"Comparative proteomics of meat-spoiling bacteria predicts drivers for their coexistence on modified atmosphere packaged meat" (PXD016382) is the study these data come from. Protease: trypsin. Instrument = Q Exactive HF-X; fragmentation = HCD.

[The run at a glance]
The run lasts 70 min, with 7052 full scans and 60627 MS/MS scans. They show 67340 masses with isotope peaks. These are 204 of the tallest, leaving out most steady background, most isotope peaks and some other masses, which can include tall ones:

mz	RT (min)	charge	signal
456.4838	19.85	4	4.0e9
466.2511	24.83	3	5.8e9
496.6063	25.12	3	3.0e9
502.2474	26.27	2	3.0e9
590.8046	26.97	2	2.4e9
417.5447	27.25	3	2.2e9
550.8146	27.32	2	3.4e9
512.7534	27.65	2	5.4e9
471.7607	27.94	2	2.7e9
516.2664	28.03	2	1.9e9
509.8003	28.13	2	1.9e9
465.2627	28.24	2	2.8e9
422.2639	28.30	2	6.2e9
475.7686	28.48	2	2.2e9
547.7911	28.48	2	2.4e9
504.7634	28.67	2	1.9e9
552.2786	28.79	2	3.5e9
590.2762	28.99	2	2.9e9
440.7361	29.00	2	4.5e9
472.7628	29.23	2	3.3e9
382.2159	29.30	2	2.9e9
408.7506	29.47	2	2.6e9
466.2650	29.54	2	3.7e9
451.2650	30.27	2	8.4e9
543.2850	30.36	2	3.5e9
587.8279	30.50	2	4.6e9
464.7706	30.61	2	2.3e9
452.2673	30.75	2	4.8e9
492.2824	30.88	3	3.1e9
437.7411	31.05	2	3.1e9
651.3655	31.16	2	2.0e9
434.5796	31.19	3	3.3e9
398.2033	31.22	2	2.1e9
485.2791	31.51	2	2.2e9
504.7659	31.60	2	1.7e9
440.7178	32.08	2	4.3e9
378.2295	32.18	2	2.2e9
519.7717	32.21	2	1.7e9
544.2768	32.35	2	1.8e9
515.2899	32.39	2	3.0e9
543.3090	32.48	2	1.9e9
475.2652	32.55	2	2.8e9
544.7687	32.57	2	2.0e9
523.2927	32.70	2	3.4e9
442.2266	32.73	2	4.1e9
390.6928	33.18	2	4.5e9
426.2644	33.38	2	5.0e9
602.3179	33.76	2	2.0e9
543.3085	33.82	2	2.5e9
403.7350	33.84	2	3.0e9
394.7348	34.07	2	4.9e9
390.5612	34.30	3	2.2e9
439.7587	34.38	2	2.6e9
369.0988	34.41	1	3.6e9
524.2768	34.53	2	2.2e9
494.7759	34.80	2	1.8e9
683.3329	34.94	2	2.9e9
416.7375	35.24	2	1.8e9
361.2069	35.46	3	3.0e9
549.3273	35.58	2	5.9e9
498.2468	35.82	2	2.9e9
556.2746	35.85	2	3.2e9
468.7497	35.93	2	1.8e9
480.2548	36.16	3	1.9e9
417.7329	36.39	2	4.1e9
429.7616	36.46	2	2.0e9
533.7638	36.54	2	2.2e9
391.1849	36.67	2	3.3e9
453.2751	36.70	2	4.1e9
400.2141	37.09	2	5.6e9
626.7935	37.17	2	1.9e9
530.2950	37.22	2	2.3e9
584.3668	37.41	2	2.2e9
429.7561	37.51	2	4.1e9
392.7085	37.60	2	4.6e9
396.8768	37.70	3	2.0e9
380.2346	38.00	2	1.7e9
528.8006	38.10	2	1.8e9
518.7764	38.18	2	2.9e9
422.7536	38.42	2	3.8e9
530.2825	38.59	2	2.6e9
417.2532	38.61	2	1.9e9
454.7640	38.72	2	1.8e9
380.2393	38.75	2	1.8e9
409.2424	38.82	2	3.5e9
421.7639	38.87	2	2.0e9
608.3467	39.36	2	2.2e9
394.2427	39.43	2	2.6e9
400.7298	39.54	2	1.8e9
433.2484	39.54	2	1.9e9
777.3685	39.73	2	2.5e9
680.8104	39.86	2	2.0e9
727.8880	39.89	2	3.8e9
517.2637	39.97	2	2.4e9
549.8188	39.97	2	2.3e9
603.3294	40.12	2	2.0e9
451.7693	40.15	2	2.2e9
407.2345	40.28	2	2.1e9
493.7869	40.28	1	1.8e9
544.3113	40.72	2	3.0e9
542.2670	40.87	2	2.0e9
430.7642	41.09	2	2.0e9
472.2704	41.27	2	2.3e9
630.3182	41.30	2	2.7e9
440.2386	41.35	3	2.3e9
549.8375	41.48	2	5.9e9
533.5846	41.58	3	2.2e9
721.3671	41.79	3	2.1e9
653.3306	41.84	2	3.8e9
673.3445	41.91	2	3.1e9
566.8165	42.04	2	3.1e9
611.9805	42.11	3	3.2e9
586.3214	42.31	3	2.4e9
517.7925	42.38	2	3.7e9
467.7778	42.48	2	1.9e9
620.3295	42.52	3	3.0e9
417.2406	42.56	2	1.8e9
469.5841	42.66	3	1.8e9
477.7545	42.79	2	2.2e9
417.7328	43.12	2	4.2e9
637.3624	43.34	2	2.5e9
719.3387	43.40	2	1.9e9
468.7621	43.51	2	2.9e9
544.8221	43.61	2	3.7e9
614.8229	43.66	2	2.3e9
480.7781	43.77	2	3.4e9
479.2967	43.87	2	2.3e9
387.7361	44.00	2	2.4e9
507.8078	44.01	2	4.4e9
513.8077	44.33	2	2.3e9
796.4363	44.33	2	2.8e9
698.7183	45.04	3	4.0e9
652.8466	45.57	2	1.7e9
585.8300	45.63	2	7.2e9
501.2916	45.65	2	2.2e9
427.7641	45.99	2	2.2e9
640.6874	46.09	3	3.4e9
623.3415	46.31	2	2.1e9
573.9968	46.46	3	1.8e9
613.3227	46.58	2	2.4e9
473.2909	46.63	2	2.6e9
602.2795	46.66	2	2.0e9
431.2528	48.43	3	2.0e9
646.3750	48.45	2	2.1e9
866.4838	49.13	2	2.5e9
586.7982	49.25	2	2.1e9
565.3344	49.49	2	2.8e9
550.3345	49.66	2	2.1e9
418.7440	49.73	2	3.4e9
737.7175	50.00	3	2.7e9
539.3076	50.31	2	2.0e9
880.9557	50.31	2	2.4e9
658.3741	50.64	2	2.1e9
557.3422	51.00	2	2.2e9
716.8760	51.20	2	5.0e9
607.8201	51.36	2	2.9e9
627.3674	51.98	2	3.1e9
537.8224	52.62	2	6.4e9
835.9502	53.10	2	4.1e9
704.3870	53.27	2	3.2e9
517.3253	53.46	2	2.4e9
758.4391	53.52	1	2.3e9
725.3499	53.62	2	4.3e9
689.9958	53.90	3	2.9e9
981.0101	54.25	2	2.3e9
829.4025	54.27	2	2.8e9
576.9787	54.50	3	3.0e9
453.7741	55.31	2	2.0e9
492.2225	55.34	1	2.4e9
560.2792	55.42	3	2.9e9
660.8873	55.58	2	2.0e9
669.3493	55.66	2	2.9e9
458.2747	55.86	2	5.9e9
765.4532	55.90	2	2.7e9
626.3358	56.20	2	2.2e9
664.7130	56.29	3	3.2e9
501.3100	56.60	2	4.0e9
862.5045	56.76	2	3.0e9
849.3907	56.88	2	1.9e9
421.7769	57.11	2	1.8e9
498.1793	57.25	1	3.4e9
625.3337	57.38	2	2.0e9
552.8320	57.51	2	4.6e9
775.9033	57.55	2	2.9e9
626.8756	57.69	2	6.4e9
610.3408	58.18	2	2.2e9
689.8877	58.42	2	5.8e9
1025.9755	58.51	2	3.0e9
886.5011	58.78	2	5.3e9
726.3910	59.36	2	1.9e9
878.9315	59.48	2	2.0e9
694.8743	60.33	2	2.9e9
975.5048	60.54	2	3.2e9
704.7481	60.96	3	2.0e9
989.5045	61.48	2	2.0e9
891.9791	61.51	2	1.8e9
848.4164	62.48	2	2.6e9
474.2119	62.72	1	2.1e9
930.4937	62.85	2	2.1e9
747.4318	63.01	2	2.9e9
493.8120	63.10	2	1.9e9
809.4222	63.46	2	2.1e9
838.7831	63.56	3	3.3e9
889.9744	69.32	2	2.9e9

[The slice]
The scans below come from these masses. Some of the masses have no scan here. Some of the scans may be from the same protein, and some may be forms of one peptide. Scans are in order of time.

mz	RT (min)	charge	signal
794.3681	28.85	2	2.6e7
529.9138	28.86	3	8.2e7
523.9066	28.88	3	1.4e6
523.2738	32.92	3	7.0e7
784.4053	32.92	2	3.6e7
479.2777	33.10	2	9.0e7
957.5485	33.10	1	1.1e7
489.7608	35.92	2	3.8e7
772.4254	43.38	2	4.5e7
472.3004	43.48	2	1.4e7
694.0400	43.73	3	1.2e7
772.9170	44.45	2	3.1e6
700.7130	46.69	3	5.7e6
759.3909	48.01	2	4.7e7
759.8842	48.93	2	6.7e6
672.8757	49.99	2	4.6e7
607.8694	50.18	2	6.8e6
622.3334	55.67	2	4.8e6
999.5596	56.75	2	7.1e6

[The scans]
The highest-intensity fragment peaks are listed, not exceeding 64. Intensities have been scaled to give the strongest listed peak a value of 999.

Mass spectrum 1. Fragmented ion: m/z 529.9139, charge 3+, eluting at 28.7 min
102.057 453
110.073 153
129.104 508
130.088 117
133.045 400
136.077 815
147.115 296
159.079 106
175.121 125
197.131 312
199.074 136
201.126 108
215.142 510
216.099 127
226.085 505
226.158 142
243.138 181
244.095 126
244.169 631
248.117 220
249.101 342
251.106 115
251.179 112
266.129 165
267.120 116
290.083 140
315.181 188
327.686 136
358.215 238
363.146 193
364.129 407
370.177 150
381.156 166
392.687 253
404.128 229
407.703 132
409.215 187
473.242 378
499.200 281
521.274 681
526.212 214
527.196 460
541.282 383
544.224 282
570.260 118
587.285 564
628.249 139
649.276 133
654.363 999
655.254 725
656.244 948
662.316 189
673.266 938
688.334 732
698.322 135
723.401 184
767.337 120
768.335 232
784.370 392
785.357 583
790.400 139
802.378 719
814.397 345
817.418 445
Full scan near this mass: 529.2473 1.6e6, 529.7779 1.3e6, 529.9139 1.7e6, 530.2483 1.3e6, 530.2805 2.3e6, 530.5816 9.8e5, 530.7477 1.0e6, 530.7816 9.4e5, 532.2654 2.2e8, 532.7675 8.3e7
Fragment matches: 147.12 y1 +K; 244.17 y2 +P; 358.22 y3 +N; 473.24 y4 +D; 587.29 y5 +N; 688.33 y6 +T; 802.38 y7 +N; 266.13 b2 +QH; 381.16 b3 +D; 544.22 b4 +Y; 673.27 b5 +E; 129.10 y1-H2O; 130.09 y1-NH3; 226.16 y2-H2O; 570.26 y5-NH3; 784.37 y7-H2O; 785.36 y7-NH3; 392.69 y7-H2O++; 248.12 b2-H2O; 249.10 b2-NH3; 363.15 b3-H2O; 364.13 b3-NH3; 526.21 b4-H2O; 527.20 b4-NH3; 655.25 b5-H2O; 656.24 b5-NH3; 768.34 b6-H2O; 215.14 int. EI-CO; 216.10 int. NT; 243.14 int. EI; 102.06 immonium E; 110.07 immonium H; 136.08 immonium Y
Proposed peptide: QHDYEINTNDNPK
Confidence: 99%
Protein: D-3-phosphoglycerate dehydrogenase (KII88_03670, A0AB35FYQ2)

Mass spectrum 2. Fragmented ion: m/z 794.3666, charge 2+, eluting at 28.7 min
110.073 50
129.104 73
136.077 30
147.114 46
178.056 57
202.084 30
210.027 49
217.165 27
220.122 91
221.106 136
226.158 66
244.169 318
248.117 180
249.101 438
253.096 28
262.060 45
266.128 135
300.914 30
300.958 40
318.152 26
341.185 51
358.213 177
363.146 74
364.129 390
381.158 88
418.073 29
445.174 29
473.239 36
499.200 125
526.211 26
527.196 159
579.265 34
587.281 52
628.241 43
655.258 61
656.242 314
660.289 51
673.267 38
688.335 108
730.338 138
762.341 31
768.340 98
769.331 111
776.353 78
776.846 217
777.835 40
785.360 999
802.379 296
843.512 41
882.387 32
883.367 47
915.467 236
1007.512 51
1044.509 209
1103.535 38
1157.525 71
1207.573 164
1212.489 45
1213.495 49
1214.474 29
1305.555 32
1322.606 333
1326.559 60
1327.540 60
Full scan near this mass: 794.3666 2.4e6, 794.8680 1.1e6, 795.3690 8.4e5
The same neutral mass as scan 1, in a different charge state and at about the same time. The peaks in common include that scan's b5, y1, y2, y3, y4, y5, y6 and y7.
Fragment matches: 147.11 y1 +K; 244.17 y2 +P; 358.21 y3 +N; 473.24 y4 +D; 587.28 y5 +N; 688.34 y6 +T; 802.38 y7 +N; 915.47 y8 +I; 1044.51 y9 +E; 1207.57 y10 +Y; 1322.61 y11 +D; 730.34 y12++ +H; 266.13 b2 +QH; 381.16 b3 +D; 673.27 b5 +YE; 129.10 y1-H2O; 226.16 y2-H2O; 341.19 y3-NH3; 248.12 b2-H2O; 249.10 b2-NH3; 363.15 b3-H2O; 364.13 b3-NH3; 526.21 b4-H2O; 527.20 b4-NH3; 655.26 b5-H2O; 656.24 b5-NH3; 768.34 b6-H2O; 769.33 b6-NH3; 882.39 b7-H2O; 883.37 b7-NH3; 1213.50 b10-NH3; 1326.56 b11-H2O; 1327.54 b11-NH3; 785.36 p-H2O++; 253.10 int. HD; 445.17 int. NTND; 110.07 immonium H; 136.08 immonium Y
Proposed peptide: QHDYEINTNDNPK
Confidence: 99%
Protein: D-3-phosphoglycerate dehydrogenase (KII88_03670, A0AB35FYQ2)

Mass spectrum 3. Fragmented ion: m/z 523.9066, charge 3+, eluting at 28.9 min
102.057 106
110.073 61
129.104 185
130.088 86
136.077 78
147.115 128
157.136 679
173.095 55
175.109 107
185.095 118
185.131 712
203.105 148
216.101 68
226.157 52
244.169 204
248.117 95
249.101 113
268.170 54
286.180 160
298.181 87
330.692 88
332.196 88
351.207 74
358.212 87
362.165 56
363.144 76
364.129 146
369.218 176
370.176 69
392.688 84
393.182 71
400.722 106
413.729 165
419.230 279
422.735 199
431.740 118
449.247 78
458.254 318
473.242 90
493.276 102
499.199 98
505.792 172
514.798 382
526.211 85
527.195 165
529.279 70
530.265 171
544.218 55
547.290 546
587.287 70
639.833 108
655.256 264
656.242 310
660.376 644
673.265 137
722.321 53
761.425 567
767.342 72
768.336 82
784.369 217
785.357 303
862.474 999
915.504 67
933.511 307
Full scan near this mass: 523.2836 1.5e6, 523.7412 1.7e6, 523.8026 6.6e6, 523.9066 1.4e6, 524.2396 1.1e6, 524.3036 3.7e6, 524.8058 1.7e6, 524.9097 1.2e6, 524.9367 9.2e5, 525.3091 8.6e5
Against scan 2, the neutral mass is about 18.02 Da lighter. The peaks in common include scan 2's b5, y1, y2, y3, y4 and y5. Moved by the same mass: scan 2's y7 to 784.37.
Fragment matches: 147.12 y1 +K; 244.17 y2 +P; 358.21 y3 +N; 473.24 y4 +D; 587.29 y5 +N; 784.37 y7 +NT(-h2o); 392.69 y7++; 544.22 b4; 673.27 b5 +E; 129.10 y1-H2O; 130.09 y1-NH3; 226.16 y2-H2O; 767.34 y7-NH3; 248.12 b2-H2O; 249.10 b2-NH3; 363.14 b3-H2O; 364.13 b3-NH3; 526.21 b4-H2O; 527.20 b4-NH3; 655.26 b5-H2O; 656.24 b5-NH3; 768.34 b6-H2O; 785.36 p++; 102.06 immonium E; 110.07 immonium H; 136.08 immonium Y
Proposed peptide: QHDYEINT(-h2o)NDNPK
Confidence: 85%
Protein: D-3-phosphoglycerate dehydrogenase (KII88_03670, A0AB35FYQ2)

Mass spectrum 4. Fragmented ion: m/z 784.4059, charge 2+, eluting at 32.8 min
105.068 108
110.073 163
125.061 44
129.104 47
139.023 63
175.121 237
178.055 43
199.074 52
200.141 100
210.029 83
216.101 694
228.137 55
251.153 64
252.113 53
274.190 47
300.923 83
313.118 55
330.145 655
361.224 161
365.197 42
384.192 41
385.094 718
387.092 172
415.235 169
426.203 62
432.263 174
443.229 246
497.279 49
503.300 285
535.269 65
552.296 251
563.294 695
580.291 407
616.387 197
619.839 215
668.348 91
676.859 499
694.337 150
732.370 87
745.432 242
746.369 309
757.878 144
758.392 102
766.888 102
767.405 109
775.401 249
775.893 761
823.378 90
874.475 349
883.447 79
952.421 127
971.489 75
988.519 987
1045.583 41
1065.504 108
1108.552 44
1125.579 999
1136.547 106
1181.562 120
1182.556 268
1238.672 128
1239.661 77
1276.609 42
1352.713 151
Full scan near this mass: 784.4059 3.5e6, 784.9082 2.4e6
Fragment matches: 175.12 y1 +R; 274.19 y2 +V; 361.22 y3 +S; 432.26 y4 +A; 503.30 y5 +A; 616.39 y6 +I; 745.43 y7 +E; 874.48 y8 +E; 988.52 y9 +N; 1125.58 y10 +H; 563.29 y10++; 1238.67 y11 +L; 619.84 y11++; 1352.71 y12 +N; 676.86 y12++; 216.10 b2 +SQ; 330.15 b3 +N; 443.23 b4 +L; 580.29 b5 +H; 694.34 b6 +N; 823.38 b7 +E; 952.42 b8 +E; 1065.50 b9 +I; 1136.55 b10 +A; 415.24 y4-NH3; 971.49 y9-NH3; 1108.55 y10-NH3; 668.35 y12-NH3++; 732.37 y13-NH3++; 199.07 b2-NH3; 313.12 b3-NH3; 426.20 b4-NH3; 1276.61 b12-H2O; 552.30 a5; 775.40 p-H2O++; 775.89 p-NH3++; 200.14 int. NL-CO; 228.14 int. NL; 251.15 int. LH; 252.11 int. HN; 365.20 int. NLH; 110.07 immonium H
Proposed peptide: SQNLHNEEIAASVR
Confidence: 99%
Protein: D-3-phosphoglycerate dehydrogenase (KII88_03670, A0AB35FYQ2)

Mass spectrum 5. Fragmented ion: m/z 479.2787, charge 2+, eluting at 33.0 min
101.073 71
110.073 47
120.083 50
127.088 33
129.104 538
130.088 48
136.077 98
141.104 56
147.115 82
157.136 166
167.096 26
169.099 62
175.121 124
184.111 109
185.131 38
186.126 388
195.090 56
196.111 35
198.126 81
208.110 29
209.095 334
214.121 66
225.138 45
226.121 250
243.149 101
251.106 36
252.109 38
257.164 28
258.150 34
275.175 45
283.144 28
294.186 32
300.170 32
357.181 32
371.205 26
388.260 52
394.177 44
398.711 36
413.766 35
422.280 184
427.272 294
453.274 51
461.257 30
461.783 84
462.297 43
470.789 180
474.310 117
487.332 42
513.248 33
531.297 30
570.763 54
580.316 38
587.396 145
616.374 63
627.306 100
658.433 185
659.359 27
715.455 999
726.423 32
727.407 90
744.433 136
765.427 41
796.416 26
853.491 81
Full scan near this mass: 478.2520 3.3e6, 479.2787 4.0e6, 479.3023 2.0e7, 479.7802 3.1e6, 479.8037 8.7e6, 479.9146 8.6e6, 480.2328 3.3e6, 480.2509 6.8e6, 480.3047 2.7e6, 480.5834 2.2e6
Fragment matches: 147.12 y1 +K; 275.18 y2 +Q; 388.26 y3 +L; 487.33 y4 +V; 616.37 y5 +E; 744.43 y6 +Q; 214.12 b2 +NV; 129.10 y1-H2O; 130.09 y1-NH3; 257.16 y2-H2O; 258.15 y2-NH3; 726.42 y6-H2O; 727.41 y6-NH3; 196.11 b2-H2O; 186.13 a2; 101.07 immonium Q
Proposed peptide: NVQEVLQK
Confidence: 99%
Protein: D-3-phosphoglycerate dehydrogenase (KII88_03670, A0AB35FYQ2)

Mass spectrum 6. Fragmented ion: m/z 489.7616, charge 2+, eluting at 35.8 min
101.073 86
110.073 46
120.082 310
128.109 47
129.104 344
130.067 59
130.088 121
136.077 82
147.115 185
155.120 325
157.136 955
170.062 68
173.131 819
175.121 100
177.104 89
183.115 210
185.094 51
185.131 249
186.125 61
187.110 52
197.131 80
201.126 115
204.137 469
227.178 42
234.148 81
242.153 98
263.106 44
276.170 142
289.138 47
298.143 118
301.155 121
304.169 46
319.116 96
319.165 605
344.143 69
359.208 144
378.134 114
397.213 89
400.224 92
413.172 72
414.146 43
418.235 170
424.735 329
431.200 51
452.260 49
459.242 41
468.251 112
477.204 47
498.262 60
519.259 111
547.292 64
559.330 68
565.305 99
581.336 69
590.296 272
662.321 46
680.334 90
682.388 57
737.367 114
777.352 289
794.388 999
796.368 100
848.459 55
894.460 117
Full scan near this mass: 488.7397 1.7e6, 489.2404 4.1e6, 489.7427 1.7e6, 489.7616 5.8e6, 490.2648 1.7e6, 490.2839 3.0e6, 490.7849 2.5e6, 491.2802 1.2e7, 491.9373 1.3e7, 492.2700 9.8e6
Fragment matches: 175.12 y1 +R; 276.17 y2 +T; 519.26 y4 +NE; 590.30 y5 +A; 737.37 y6 +F; 794.39 y7 +G; 185.13 b2 +AI; 242.15 b3 +G; 157.14 a2; 120.08 immonium F
Proposed peptide: AIGFANETR
Confidence: 99%
Protein: D-3-phosphoglycerate dehydrogenase (KII88_03670, A0AB35FYQ2)

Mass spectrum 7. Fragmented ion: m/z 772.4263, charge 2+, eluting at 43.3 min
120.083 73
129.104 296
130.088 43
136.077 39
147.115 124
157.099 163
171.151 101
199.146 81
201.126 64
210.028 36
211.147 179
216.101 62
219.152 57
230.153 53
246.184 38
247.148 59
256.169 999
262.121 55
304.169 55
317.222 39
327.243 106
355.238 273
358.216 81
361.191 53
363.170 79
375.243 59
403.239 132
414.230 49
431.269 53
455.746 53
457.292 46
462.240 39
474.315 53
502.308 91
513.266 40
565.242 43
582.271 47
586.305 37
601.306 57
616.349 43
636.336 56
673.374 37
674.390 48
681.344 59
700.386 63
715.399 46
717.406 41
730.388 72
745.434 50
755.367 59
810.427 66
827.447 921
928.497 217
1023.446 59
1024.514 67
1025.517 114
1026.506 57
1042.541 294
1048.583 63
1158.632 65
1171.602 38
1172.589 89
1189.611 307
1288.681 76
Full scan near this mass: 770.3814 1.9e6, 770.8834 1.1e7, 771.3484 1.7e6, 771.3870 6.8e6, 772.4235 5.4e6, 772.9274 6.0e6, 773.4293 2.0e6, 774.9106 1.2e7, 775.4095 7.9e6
Fragment matches: 147.12 y1 +K; 246.18 y2 +V; 317.22 y3 +A; 431.27 y4 +N; 673.37 y7 +GNA; 730.39 y8 +G; 827.45 y9 +P; 414.23 y9++; 1189.61 y12 +FNT; 1288.68 y13 +V; 157.10 b2 +GV; 256.17 b3 +V; 355.24 b4 +V; 502.31 b5 +F; 616.35 b6 +N; 717.41 b7 +T; 928.50 b10 +PGG; 1042.54 b11 +N; 130.09 y1-NH3; 810.43 y9-NH3; 455.75 y10-H2O++; 513.27 y11-NH3++; 1171.60 y12-H2O; 1172.59 y12-NH3; 586.31 y12-H2O++; 636.34 y13-NH3++; 1025.52 b11-NH3; 129.10 a2; 327.24 a4; 474.32 a5; 171.15 int. VV-CO; 199.15 int. VV; 216.10 int. NT; 219.15 int. VF-CO; 247.15 int. VF; 262.12 int. FN; 361.19 int. VFN; 363.17 int. FNT; 462.24 int. VFNT; 120.08 immonium F
Proposed peptide: GVVVFNTPGGNANAVK
Confidence: 99%
Protein: D-3-phosphoglycerate dehydrogenase (KII88_03670, A0AB35FYQ2)

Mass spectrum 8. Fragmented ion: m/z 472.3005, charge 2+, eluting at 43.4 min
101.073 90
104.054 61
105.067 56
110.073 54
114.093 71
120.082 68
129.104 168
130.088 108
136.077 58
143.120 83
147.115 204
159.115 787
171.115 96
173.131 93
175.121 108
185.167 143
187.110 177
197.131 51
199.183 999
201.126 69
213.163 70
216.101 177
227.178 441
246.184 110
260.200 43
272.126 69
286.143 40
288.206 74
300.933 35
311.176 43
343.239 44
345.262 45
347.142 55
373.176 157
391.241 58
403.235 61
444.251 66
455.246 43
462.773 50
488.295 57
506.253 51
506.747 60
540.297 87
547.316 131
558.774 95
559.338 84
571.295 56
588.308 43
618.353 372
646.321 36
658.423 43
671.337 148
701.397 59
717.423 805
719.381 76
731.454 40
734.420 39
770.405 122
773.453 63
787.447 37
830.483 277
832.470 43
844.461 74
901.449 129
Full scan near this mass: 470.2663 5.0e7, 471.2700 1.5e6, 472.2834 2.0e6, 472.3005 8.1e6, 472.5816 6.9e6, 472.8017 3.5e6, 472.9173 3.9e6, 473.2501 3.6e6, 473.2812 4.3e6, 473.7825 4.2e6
Fragment matches: 147.12 y1 +K; 246.18 y2 +V; 547.32 y5 +SDV; 618.35 y6 +A; 717.42 y7 +V; 227.18 b2 +LL; 129.10 y1-H2O; 130.09 y1-NH3; 199.18 a2; 143.12 int. VA-CO; 171.12 int. VA; 185.17 int. LV-CO; 213.16 int. LV; 373.18 int. VASD
Proposed peptide: LLVASDVVK
Confidence: 99%
Protein: Zinc ABC transporter substrate-binding protein (KII88_09515, A0AB35G1I2)

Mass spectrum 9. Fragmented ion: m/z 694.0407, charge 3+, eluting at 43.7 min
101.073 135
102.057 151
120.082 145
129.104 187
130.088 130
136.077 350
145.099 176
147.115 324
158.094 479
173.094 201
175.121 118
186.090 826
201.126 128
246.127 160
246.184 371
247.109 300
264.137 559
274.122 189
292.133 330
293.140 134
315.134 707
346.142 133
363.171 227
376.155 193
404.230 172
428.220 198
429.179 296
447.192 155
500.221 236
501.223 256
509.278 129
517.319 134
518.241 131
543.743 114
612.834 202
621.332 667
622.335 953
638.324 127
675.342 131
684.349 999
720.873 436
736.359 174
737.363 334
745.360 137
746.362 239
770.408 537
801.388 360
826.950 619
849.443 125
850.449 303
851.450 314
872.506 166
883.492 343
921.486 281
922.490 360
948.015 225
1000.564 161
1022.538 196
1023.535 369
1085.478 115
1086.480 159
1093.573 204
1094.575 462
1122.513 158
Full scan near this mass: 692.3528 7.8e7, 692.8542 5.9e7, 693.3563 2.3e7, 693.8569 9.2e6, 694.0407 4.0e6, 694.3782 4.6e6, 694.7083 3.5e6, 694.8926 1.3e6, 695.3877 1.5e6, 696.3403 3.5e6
Fragment matches: 175.12 y1 +R; 404.23 y3 +TQ; 517.32 y4 +L; 872.51 y7 +NQL; 1000.56 y8 +Q; 612.83 y10++ +SH; 720.87 y12++ +TD; 770.41 y13++ +V; 826.95 y14++ +L; 883.49 y15++ +I; 948.02 y16++ +E; 186.09 b2 +NA; 315.13 b3 +E; 428.22 b4 +I; 158.09 a2; 101.07 immonium Q; 102.06 immonium E
Proposed peptide: NAEILVTDSHQNQLLTQR
Confidence: 99%
Protein: Zinc ABC transporter substrate-binding protein (KII88_09515, A0AB35G1I2)

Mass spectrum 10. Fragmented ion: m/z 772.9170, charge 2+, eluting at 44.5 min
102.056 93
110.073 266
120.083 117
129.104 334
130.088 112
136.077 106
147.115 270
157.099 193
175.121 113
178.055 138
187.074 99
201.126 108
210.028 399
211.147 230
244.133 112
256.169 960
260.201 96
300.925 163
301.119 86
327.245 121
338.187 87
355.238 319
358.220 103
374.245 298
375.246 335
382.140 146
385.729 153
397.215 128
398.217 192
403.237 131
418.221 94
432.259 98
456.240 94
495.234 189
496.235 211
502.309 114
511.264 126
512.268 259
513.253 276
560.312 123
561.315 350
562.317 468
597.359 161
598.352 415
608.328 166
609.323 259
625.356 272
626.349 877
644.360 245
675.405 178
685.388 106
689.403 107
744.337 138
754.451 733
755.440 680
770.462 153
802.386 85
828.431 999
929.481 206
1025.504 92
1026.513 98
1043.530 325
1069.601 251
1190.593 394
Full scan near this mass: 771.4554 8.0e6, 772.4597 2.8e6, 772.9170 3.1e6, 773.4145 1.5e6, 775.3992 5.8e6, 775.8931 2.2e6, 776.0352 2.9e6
Compared with scan 7, the neutral mass is about 0.98 Da heavier. Recurring here: scan 7's b2, b3, b4, b5 and y1. Moved by the same mass: that scan's y9 to 828.43, y12 to 1190.59.
Fragment matches: 147.12 y1 +K; 828.43 y9; 929.48 y10 +T; 1043.53 y11 +N; 1190.59 y12 +F; 157.10 b2 +GV; 256.17 b3 +V; 355.24 b4 +V; 502.31 b5 +F; 130.09 y1-NH3; 456.24 y10-H2O++; 129.10 a2; 327.25 a4; 301.12 int. NAN(deam); 120.08 immonium F
Proposed peptide: GVVVFNTPGGNAN(deam)AVK
Confidence: 60%
Other possibilities: GVVVFNTPGGN(deam)ANAVK (confidence 20%)
Same sequence; the site is what is uncertain.
Protein: D-3-phosphoglycerate dehydrogenase (KII88_03670, A0AB35FYQ2)

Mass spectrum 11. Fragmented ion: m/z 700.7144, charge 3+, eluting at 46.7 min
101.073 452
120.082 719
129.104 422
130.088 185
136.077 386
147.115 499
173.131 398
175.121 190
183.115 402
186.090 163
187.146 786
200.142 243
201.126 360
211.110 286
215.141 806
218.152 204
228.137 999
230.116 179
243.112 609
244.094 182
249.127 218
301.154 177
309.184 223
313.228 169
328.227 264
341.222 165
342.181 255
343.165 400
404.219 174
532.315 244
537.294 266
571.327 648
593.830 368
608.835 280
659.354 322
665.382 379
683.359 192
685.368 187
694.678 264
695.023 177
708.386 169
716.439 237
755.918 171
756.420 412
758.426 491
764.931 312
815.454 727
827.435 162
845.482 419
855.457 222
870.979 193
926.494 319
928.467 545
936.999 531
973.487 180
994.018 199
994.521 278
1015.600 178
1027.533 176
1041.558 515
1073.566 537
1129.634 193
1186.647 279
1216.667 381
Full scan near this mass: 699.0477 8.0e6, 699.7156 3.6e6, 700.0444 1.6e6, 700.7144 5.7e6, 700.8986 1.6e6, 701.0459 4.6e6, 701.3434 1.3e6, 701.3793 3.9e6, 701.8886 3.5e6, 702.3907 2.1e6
Fragment matches: 147.12 y1 +K; 404.22 y3 +QE; 532.32 y4 +K; 716.44 y6 +AL; 845.48 y7 +E; 1129.63 y10 +NGI; 1216.67 y11 +S; 608.84 y11++; 665.38 y12++ +L; 764.93 y14++ +QA; 815.45 y15++ +T; 937.00 y17++ +DQ; 994.02 y18++ +N; 228.14 b2 +LN; 343.17 b3 +D; 129.10 y1-H2O; 130.09 y1-NH3; 755.92 y14-H2O++; 756.42 y14-NH3++; 211.11 b2-NH3; 200.14 a2; 301.15 int. TQA; 313.23 int. ALK; 101.07 immonium Q; 994.52 y18++ M+1
Proposed peptide: LNDQTQALSNGIEALKQEK
Confidence: 99%
Protein: Zinc ABC transporter substrate-binding protein (KII88_09515, A0AB35G1I2)

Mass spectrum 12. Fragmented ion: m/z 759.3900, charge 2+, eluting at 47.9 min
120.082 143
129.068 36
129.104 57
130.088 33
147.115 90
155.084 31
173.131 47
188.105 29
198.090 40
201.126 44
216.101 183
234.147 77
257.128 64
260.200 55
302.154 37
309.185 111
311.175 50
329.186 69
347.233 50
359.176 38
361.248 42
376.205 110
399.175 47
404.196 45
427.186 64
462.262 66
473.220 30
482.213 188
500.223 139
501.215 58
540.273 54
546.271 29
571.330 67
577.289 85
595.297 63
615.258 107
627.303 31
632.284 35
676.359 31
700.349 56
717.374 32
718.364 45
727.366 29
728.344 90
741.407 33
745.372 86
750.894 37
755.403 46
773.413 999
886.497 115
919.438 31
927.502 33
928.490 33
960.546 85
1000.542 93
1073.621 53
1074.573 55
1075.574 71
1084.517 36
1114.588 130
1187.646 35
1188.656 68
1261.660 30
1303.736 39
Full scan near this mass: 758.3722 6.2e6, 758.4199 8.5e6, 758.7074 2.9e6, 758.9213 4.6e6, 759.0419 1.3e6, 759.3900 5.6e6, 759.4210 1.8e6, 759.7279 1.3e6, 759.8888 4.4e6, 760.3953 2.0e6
Fragment matches: 147.12 y1 +K; 234.15 y2 +S; 347.23 y3 +L; 462.26 y4 +D; 577.29 y5 +D; 676.36 y6 +V; 773.41 y7 +P; 886.50 y8 +I; 1000.54 y9 +N; 1114.59 y10 +N; 1261.66 y11 +F; 129.07 b2 +AG; 257.13 b4 +AG; 404.20 b5 +F; 632.28 b7 +NN; 745.37 b8 +I; 129.10 y1-H2O; 130.09 y1-NH3; 755.40 y7-H2O; 501.22 b6-NH3; 615.26 b7-NH3; 727.37 b8-H2O; 728.34 b8-NH3; 376.21 a5; 717.37 a8; 173.13 int. LS-CO; 201.13 int. LS; 427.19 int. PVDD; 540.27 int. PVDDL; 627.30 int. PVDDLS; 120.08 immonium F
Proposed peptide: AGAGFNNIPVDDLSK
Confidence: 99%
Protein: D-3-phosphoglycerate dehydrogenase (KII88_03670, A0AB35FYQ2)

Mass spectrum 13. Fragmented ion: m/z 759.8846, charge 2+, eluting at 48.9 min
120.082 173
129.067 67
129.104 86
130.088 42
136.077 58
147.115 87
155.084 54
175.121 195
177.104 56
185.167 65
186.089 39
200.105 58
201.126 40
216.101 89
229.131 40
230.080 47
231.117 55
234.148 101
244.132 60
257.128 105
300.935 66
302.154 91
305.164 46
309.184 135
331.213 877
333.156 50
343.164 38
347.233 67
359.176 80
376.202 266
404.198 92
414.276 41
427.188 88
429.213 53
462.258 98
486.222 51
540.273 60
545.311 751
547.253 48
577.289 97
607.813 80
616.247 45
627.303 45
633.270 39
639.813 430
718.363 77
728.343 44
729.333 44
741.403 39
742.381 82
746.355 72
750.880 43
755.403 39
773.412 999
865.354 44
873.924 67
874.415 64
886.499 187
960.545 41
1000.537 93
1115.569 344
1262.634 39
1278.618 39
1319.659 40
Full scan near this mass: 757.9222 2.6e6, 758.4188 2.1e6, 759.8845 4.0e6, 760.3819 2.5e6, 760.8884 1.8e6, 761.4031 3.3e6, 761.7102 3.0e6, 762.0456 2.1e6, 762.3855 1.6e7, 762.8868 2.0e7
Relative to scan 12, this peptide measures about 0.99 Da heavier. Recurring here: that scan's y1, y2, y3, y4, y5, y7, y8 and y9. Moved by the same mass: scan 12's b7 to 633.27, b8 to 746.36, y10 to 1115.57, y11 to 1262.63.
Fragment matches: 147.12 y1 +K; 234.15 y2 +S; 347.23 y3 +L; 462.26 y4 +D; 577.29 y5 +D; 773.41 y7 +PV; 886.50 y8 +I; 1000.54 y9 +N; 1115.57 y10 +N(deam); 1262.63 y11 +F; 1319.66 y12 +G; 129.07 b2 +AG; 200.11 b3 +A; 257.13 b4 +G; 404.20 b5 +F; 633.27 b7 +N(deam)N; 746.36 b8 +I; 129.10 y1-H2O; 130.09 y1-NH3; 755.40 y7-H2O; 616.25 b7-NH3; 728.34 b8-H2O; 729.33 b8-NH3; 229.13 a4; 376.20 a5; 718.36 a8; 750.88 p-H2O++; 186.09 int. GAG; 343.16 int. N(deam)NI; 427.19 int. PVDD; 540.27 int. PVDDL; 627.30 int. PVDDLS; 120.08 immonium F
Proposed peptide: AGAGFN(deam)NIPVDDLSK
Confidence: 95%
Protein: D-3-phosphoglycerate dehydrogenase (KII88_03670, A0AB35FYQ2)

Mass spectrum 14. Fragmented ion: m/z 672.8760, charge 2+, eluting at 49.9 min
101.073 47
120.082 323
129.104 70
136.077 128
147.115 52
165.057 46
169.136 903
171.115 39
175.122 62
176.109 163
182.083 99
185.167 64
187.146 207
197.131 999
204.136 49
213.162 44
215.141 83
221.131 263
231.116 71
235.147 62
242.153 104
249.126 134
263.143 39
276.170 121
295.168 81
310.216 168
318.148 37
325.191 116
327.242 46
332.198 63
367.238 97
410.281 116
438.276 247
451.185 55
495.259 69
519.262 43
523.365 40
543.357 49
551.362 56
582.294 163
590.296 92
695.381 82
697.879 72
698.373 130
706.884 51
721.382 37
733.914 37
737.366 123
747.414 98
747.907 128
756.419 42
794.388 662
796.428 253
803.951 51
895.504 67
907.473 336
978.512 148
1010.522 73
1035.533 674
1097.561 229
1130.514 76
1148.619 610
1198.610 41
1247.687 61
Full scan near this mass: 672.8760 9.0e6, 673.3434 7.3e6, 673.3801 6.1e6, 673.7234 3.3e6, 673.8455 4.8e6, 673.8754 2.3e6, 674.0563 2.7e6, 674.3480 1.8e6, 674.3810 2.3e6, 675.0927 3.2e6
Compared with scan 6, this peptide measures about 366.23 Da heavier. The peaks in common include scan 6's y1, y2, y4, y5, y6 and y7. Moved by the same mass: that scan's b2 to 551.36 (b6 here).
Fragment matches: 175.12 y1 +R; 276.17 y2 +T; 519.26 y4 +NE; 590.30 y5 +A; 737.37 y6 +F; 794.39 y7 +G; 907.47 y8 +I; 978.51 y9 +A; 1035.53 y10 +G; 1148.62 y11 +I; 1247.69 y12 +V; 197.13 b2 +PV; 310.22 b3 +I; 367.24 b4 +G; 438.28 b5 +A; 551.36 b6 +I; 169.14 a2; 410.28 a5; 523.37 a6; 171.12 int. IG; 185.17 int. VI-CO; 213.16 int. VI; 242.15 int. IGA; 120.08 immonium F
Proposed peptide: PVIGAIGFANETR
Confidence: 99%
Protein: D-3-phosphoglycerate dehydrogenase (KII88_03670, A0AB35FYQ2)

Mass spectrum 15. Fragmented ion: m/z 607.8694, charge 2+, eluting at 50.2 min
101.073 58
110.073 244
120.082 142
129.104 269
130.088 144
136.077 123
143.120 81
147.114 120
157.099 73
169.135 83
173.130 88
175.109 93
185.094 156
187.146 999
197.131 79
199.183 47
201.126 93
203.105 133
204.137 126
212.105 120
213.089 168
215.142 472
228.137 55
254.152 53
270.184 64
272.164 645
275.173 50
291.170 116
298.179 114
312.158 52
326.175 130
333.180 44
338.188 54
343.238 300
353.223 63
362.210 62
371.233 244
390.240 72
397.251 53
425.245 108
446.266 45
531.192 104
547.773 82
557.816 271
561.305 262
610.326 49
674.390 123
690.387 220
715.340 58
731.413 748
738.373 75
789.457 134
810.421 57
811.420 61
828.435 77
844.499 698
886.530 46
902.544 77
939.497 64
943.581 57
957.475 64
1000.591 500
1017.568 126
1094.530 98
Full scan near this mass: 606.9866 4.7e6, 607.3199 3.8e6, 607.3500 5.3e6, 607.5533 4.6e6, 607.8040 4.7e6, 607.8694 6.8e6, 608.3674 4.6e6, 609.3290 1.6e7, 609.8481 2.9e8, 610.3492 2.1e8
Fragment matches: 147.11 y1 +K; 291.17 y3 +GS; 390.24 y4 +V; 561.31 y6 +GN; 674.39 y7 +L; 731.41 y8 +G; 844.50 y9 +I; 1000.59 y11 +GV; 215.14 b2 +TL; 272.16 b3 +G; 371.23 b4 +V; 129.10 y1-H2O; 130.09 y1-NH3; 197.13 b2-H2O; 254.15 b3-H2O; 353.22 b4-H2O; 187.15 a2; 343.24 a4; 157.10 int. GV; 228.14 int. GLG; 270.18 int. LGV
Proposed peptide: TLGVIGLGNVGSK
Confidence: 99%
Protein: D-3-phosphoglycerate dehydrogenase (KII88_03670, A0AB35FYQ2)
Likely interfering peptide: VPDLVSQLSAGK (2+, m/z 607.35): 204.14 y2; 275.17 y3; 312.16 b3; 362.21 y4; 425.25 b4; 690.39 y7; 789.46 y8; 902.54 y9; 1017.57 y10

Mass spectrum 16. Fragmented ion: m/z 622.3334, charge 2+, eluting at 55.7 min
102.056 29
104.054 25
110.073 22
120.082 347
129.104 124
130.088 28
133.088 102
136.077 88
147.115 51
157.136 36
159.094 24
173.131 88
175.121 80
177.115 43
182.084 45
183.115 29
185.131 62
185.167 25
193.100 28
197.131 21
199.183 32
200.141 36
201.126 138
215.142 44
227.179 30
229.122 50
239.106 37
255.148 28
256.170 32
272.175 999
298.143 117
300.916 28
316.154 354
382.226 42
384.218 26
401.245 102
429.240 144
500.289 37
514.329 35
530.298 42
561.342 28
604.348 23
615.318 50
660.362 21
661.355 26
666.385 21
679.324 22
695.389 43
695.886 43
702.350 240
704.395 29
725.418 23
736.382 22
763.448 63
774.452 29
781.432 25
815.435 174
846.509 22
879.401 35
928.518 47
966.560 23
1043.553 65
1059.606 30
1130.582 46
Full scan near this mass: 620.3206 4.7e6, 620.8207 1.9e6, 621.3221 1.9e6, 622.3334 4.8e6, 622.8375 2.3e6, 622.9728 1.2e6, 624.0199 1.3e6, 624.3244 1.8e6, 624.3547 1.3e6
Fragment matches: 175.12 y1 +R; 272.18 y2 +P; 500.29 y4 +LD; 615.32 y5 +D; 702.35 y6 +S; 815.44 y7 +L; 928.52 y8 +L; 1043.55 y9 +D; 1130.58 y10 +S; 201.13 b2 +LS; 316.15 b3 +D; 429.24 b4 +L; 255.15 y2-NH3; 183.12 b2-H2O; 298.14 b3-H2O; 173.13 a2; 401.25 a4; 199.18 int. LL-CO; 227.18 int. LL; 229.12 int. DL
Proposed peptide: LSDLLSDLDPR
Confidence: 90%
Protein: Zinc ABC transporter substrate-binding protein (KII88_09515, A0AB35G1I2)

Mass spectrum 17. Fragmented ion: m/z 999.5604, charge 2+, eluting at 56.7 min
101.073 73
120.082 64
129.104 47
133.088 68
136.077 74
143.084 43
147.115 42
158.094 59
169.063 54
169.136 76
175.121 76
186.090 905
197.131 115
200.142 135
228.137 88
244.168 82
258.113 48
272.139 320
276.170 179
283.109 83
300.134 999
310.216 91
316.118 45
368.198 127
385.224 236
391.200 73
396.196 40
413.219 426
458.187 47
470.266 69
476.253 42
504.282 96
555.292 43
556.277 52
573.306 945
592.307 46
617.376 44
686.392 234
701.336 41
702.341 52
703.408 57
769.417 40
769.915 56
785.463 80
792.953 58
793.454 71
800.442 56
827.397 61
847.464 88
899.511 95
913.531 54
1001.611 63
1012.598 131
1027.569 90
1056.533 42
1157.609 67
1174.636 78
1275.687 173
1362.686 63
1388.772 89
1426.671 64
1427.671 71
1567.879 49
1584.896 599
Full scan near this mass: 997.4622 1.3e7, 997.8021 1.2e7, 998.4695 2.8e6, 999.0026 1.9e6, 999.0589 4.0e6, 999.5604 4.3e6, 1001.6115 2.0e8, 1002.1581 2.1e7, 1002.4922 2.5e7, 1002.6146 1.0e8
Fragment matches: 147.12 y1 +K; 476.25 y4 +SNQ; 573.31 y5 +P; 686.39 y6 +L; 785.46 y7 +V; 913.53 y8 +Q; 1027.57 y9 +N; 1174.64 y10 +F; 1275.69 y11 +T; 1388.77 y12 +I; 1584.90 y14 +PV; 792.95 y14++; 186.09 b2 +NA; 300.13 b3 +N; 413.22 b4 +I; 129.10 y1-H2O; 555.29 y5-H2O; 556.28 y5-NH3; 1157.61 y10-NH3; 1567.88 y14-NH3; 169.06 b2-NH3; 283.11 b3-NH3; 396.20 b4-NH3; 158.09 a2; 272.14 a3; 385.22 a4; 169.14 int. PV-CO; 197.13 int. PV; 200.14 int. NI-CO; 228.14 int. NI; 310.22 int. IPV; 101.07 immonium Q; 120.08 immonium F; 793.45 y14++ M+1
Proposed peptide: NANIPVITFNQVLPSNQK via the M+1 peak
Confidence: 99%
Protein: Zinc ABC transporter substrate-binding protein (KII88_09515, A0AB35G1I2)

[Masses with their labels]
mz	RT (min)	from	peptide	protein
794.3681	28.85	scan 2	QHDYEINTNDNPK	D-3-phosphoglycerate dehydrogenase (A0AB35FYQ2)
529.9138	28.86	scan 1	QHDYEINTNDNPK	D-3-phosphoglycerate dehydrogenase (A0AB35FYQ2)
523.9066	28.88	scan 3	QHDYEINT(-h2o)NDNPK	D-3-phosphoglycerate dehydrogenase (A0AB35FYQ2)
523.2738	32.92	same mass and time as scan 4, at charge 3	SQNLHNEEIAASVR	D-3-phosphoglycerate dehydrogenase (A0AB35FYQ2)
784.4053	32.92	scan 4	SQNLHNEEIAASVR	D-3-phosphoglycerate dehydrogenase (A0AB35FYQ2)
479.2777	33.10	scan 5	NVQEVLQK	D-3-phosphoglycerate dehydrogenase (A0AB35FYQ2)
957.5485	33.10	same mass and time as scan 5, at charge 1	NVQEVLQK	D-3-phosphoglycerate dehydrogenase (A0AB35FYQ2)
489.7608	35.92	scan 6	AIGFANETR	D-3-phosphoglycerate dehydrogenase (A0AB35FYQ2)
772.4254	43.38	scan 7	GVVVFNTPGGNANAVK	D-3-phosphoglycerate dehydrogenase (A0AB35FYQ2)
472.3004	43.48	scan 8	LLVASDVVK	Zinc ABC transporter substrate-binding protein (A0AB35G1I2)
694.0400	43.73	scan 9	NAEILVTDSHQNQLLTQR	Zinc ABC transporter substrate-binding protein (A0AB35G1I2)
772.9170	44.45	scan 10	GVVVFNTPGGNAN(deam)AVK (site uncertain)	D-3-phosphoglycerate dehydrogenase (A0AB35FYQ2)
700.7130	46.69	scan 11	LNDQTQALSNGIEALKQEK	Zinc ABC transporter substrate-binding protein (A0AB35G1I2)
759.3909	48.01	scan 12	AGAGFNNIPVDDLSK	D-3-phosphoglycerate dehydrogenase (A0AB35FYQ2)
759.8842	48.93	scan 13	AGAGFN(deam)NIPVDDLSK	D-3-phosphoglycerate dehydrogenase (A0AB35FYQ2)
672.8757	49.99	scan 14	PVIGAIGFANETR	D-3-phosphoglycerate dehydrogenase (A0AB35FYQ2)
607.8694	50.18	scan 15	TLGVIGLGNVGSK	D-3-phosphoglycerate dehydrogenase (A0AB35FYQ2)
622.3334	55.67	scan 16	LSDLLSDLDPR	Zinc ABC transporter substrate-binding protein (A0AB35G1I2)
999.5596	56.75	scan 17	NANIPVITFNQVLPSNQK via the M+1 peak	Zinc ABC transporter substrate-binding protein (A0AB35G1I2)

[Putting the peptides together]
- Scans 1, 2, 3, 4, 5, 6, 7, 10, 12, 13, 14 and 15: 8 peptides of D-3-phosphoglycerate dehydrogenase (KII88_03670, A0AB35FYQ2). These scans cover residues 20-32, 38-51, 56-70, 72-87, 100-112, 136-148 and 184-191 of its 392 residues.
- Scans 8, 9, 11, 16 and 17: 5 peptides of Zinc ABC transporter substrate-binding protein (KII88_09515, A0AB35G1I2). These scans cover residues 79-96, 105-113, 134-144, 156-174 and 244-261 of its 284 residues.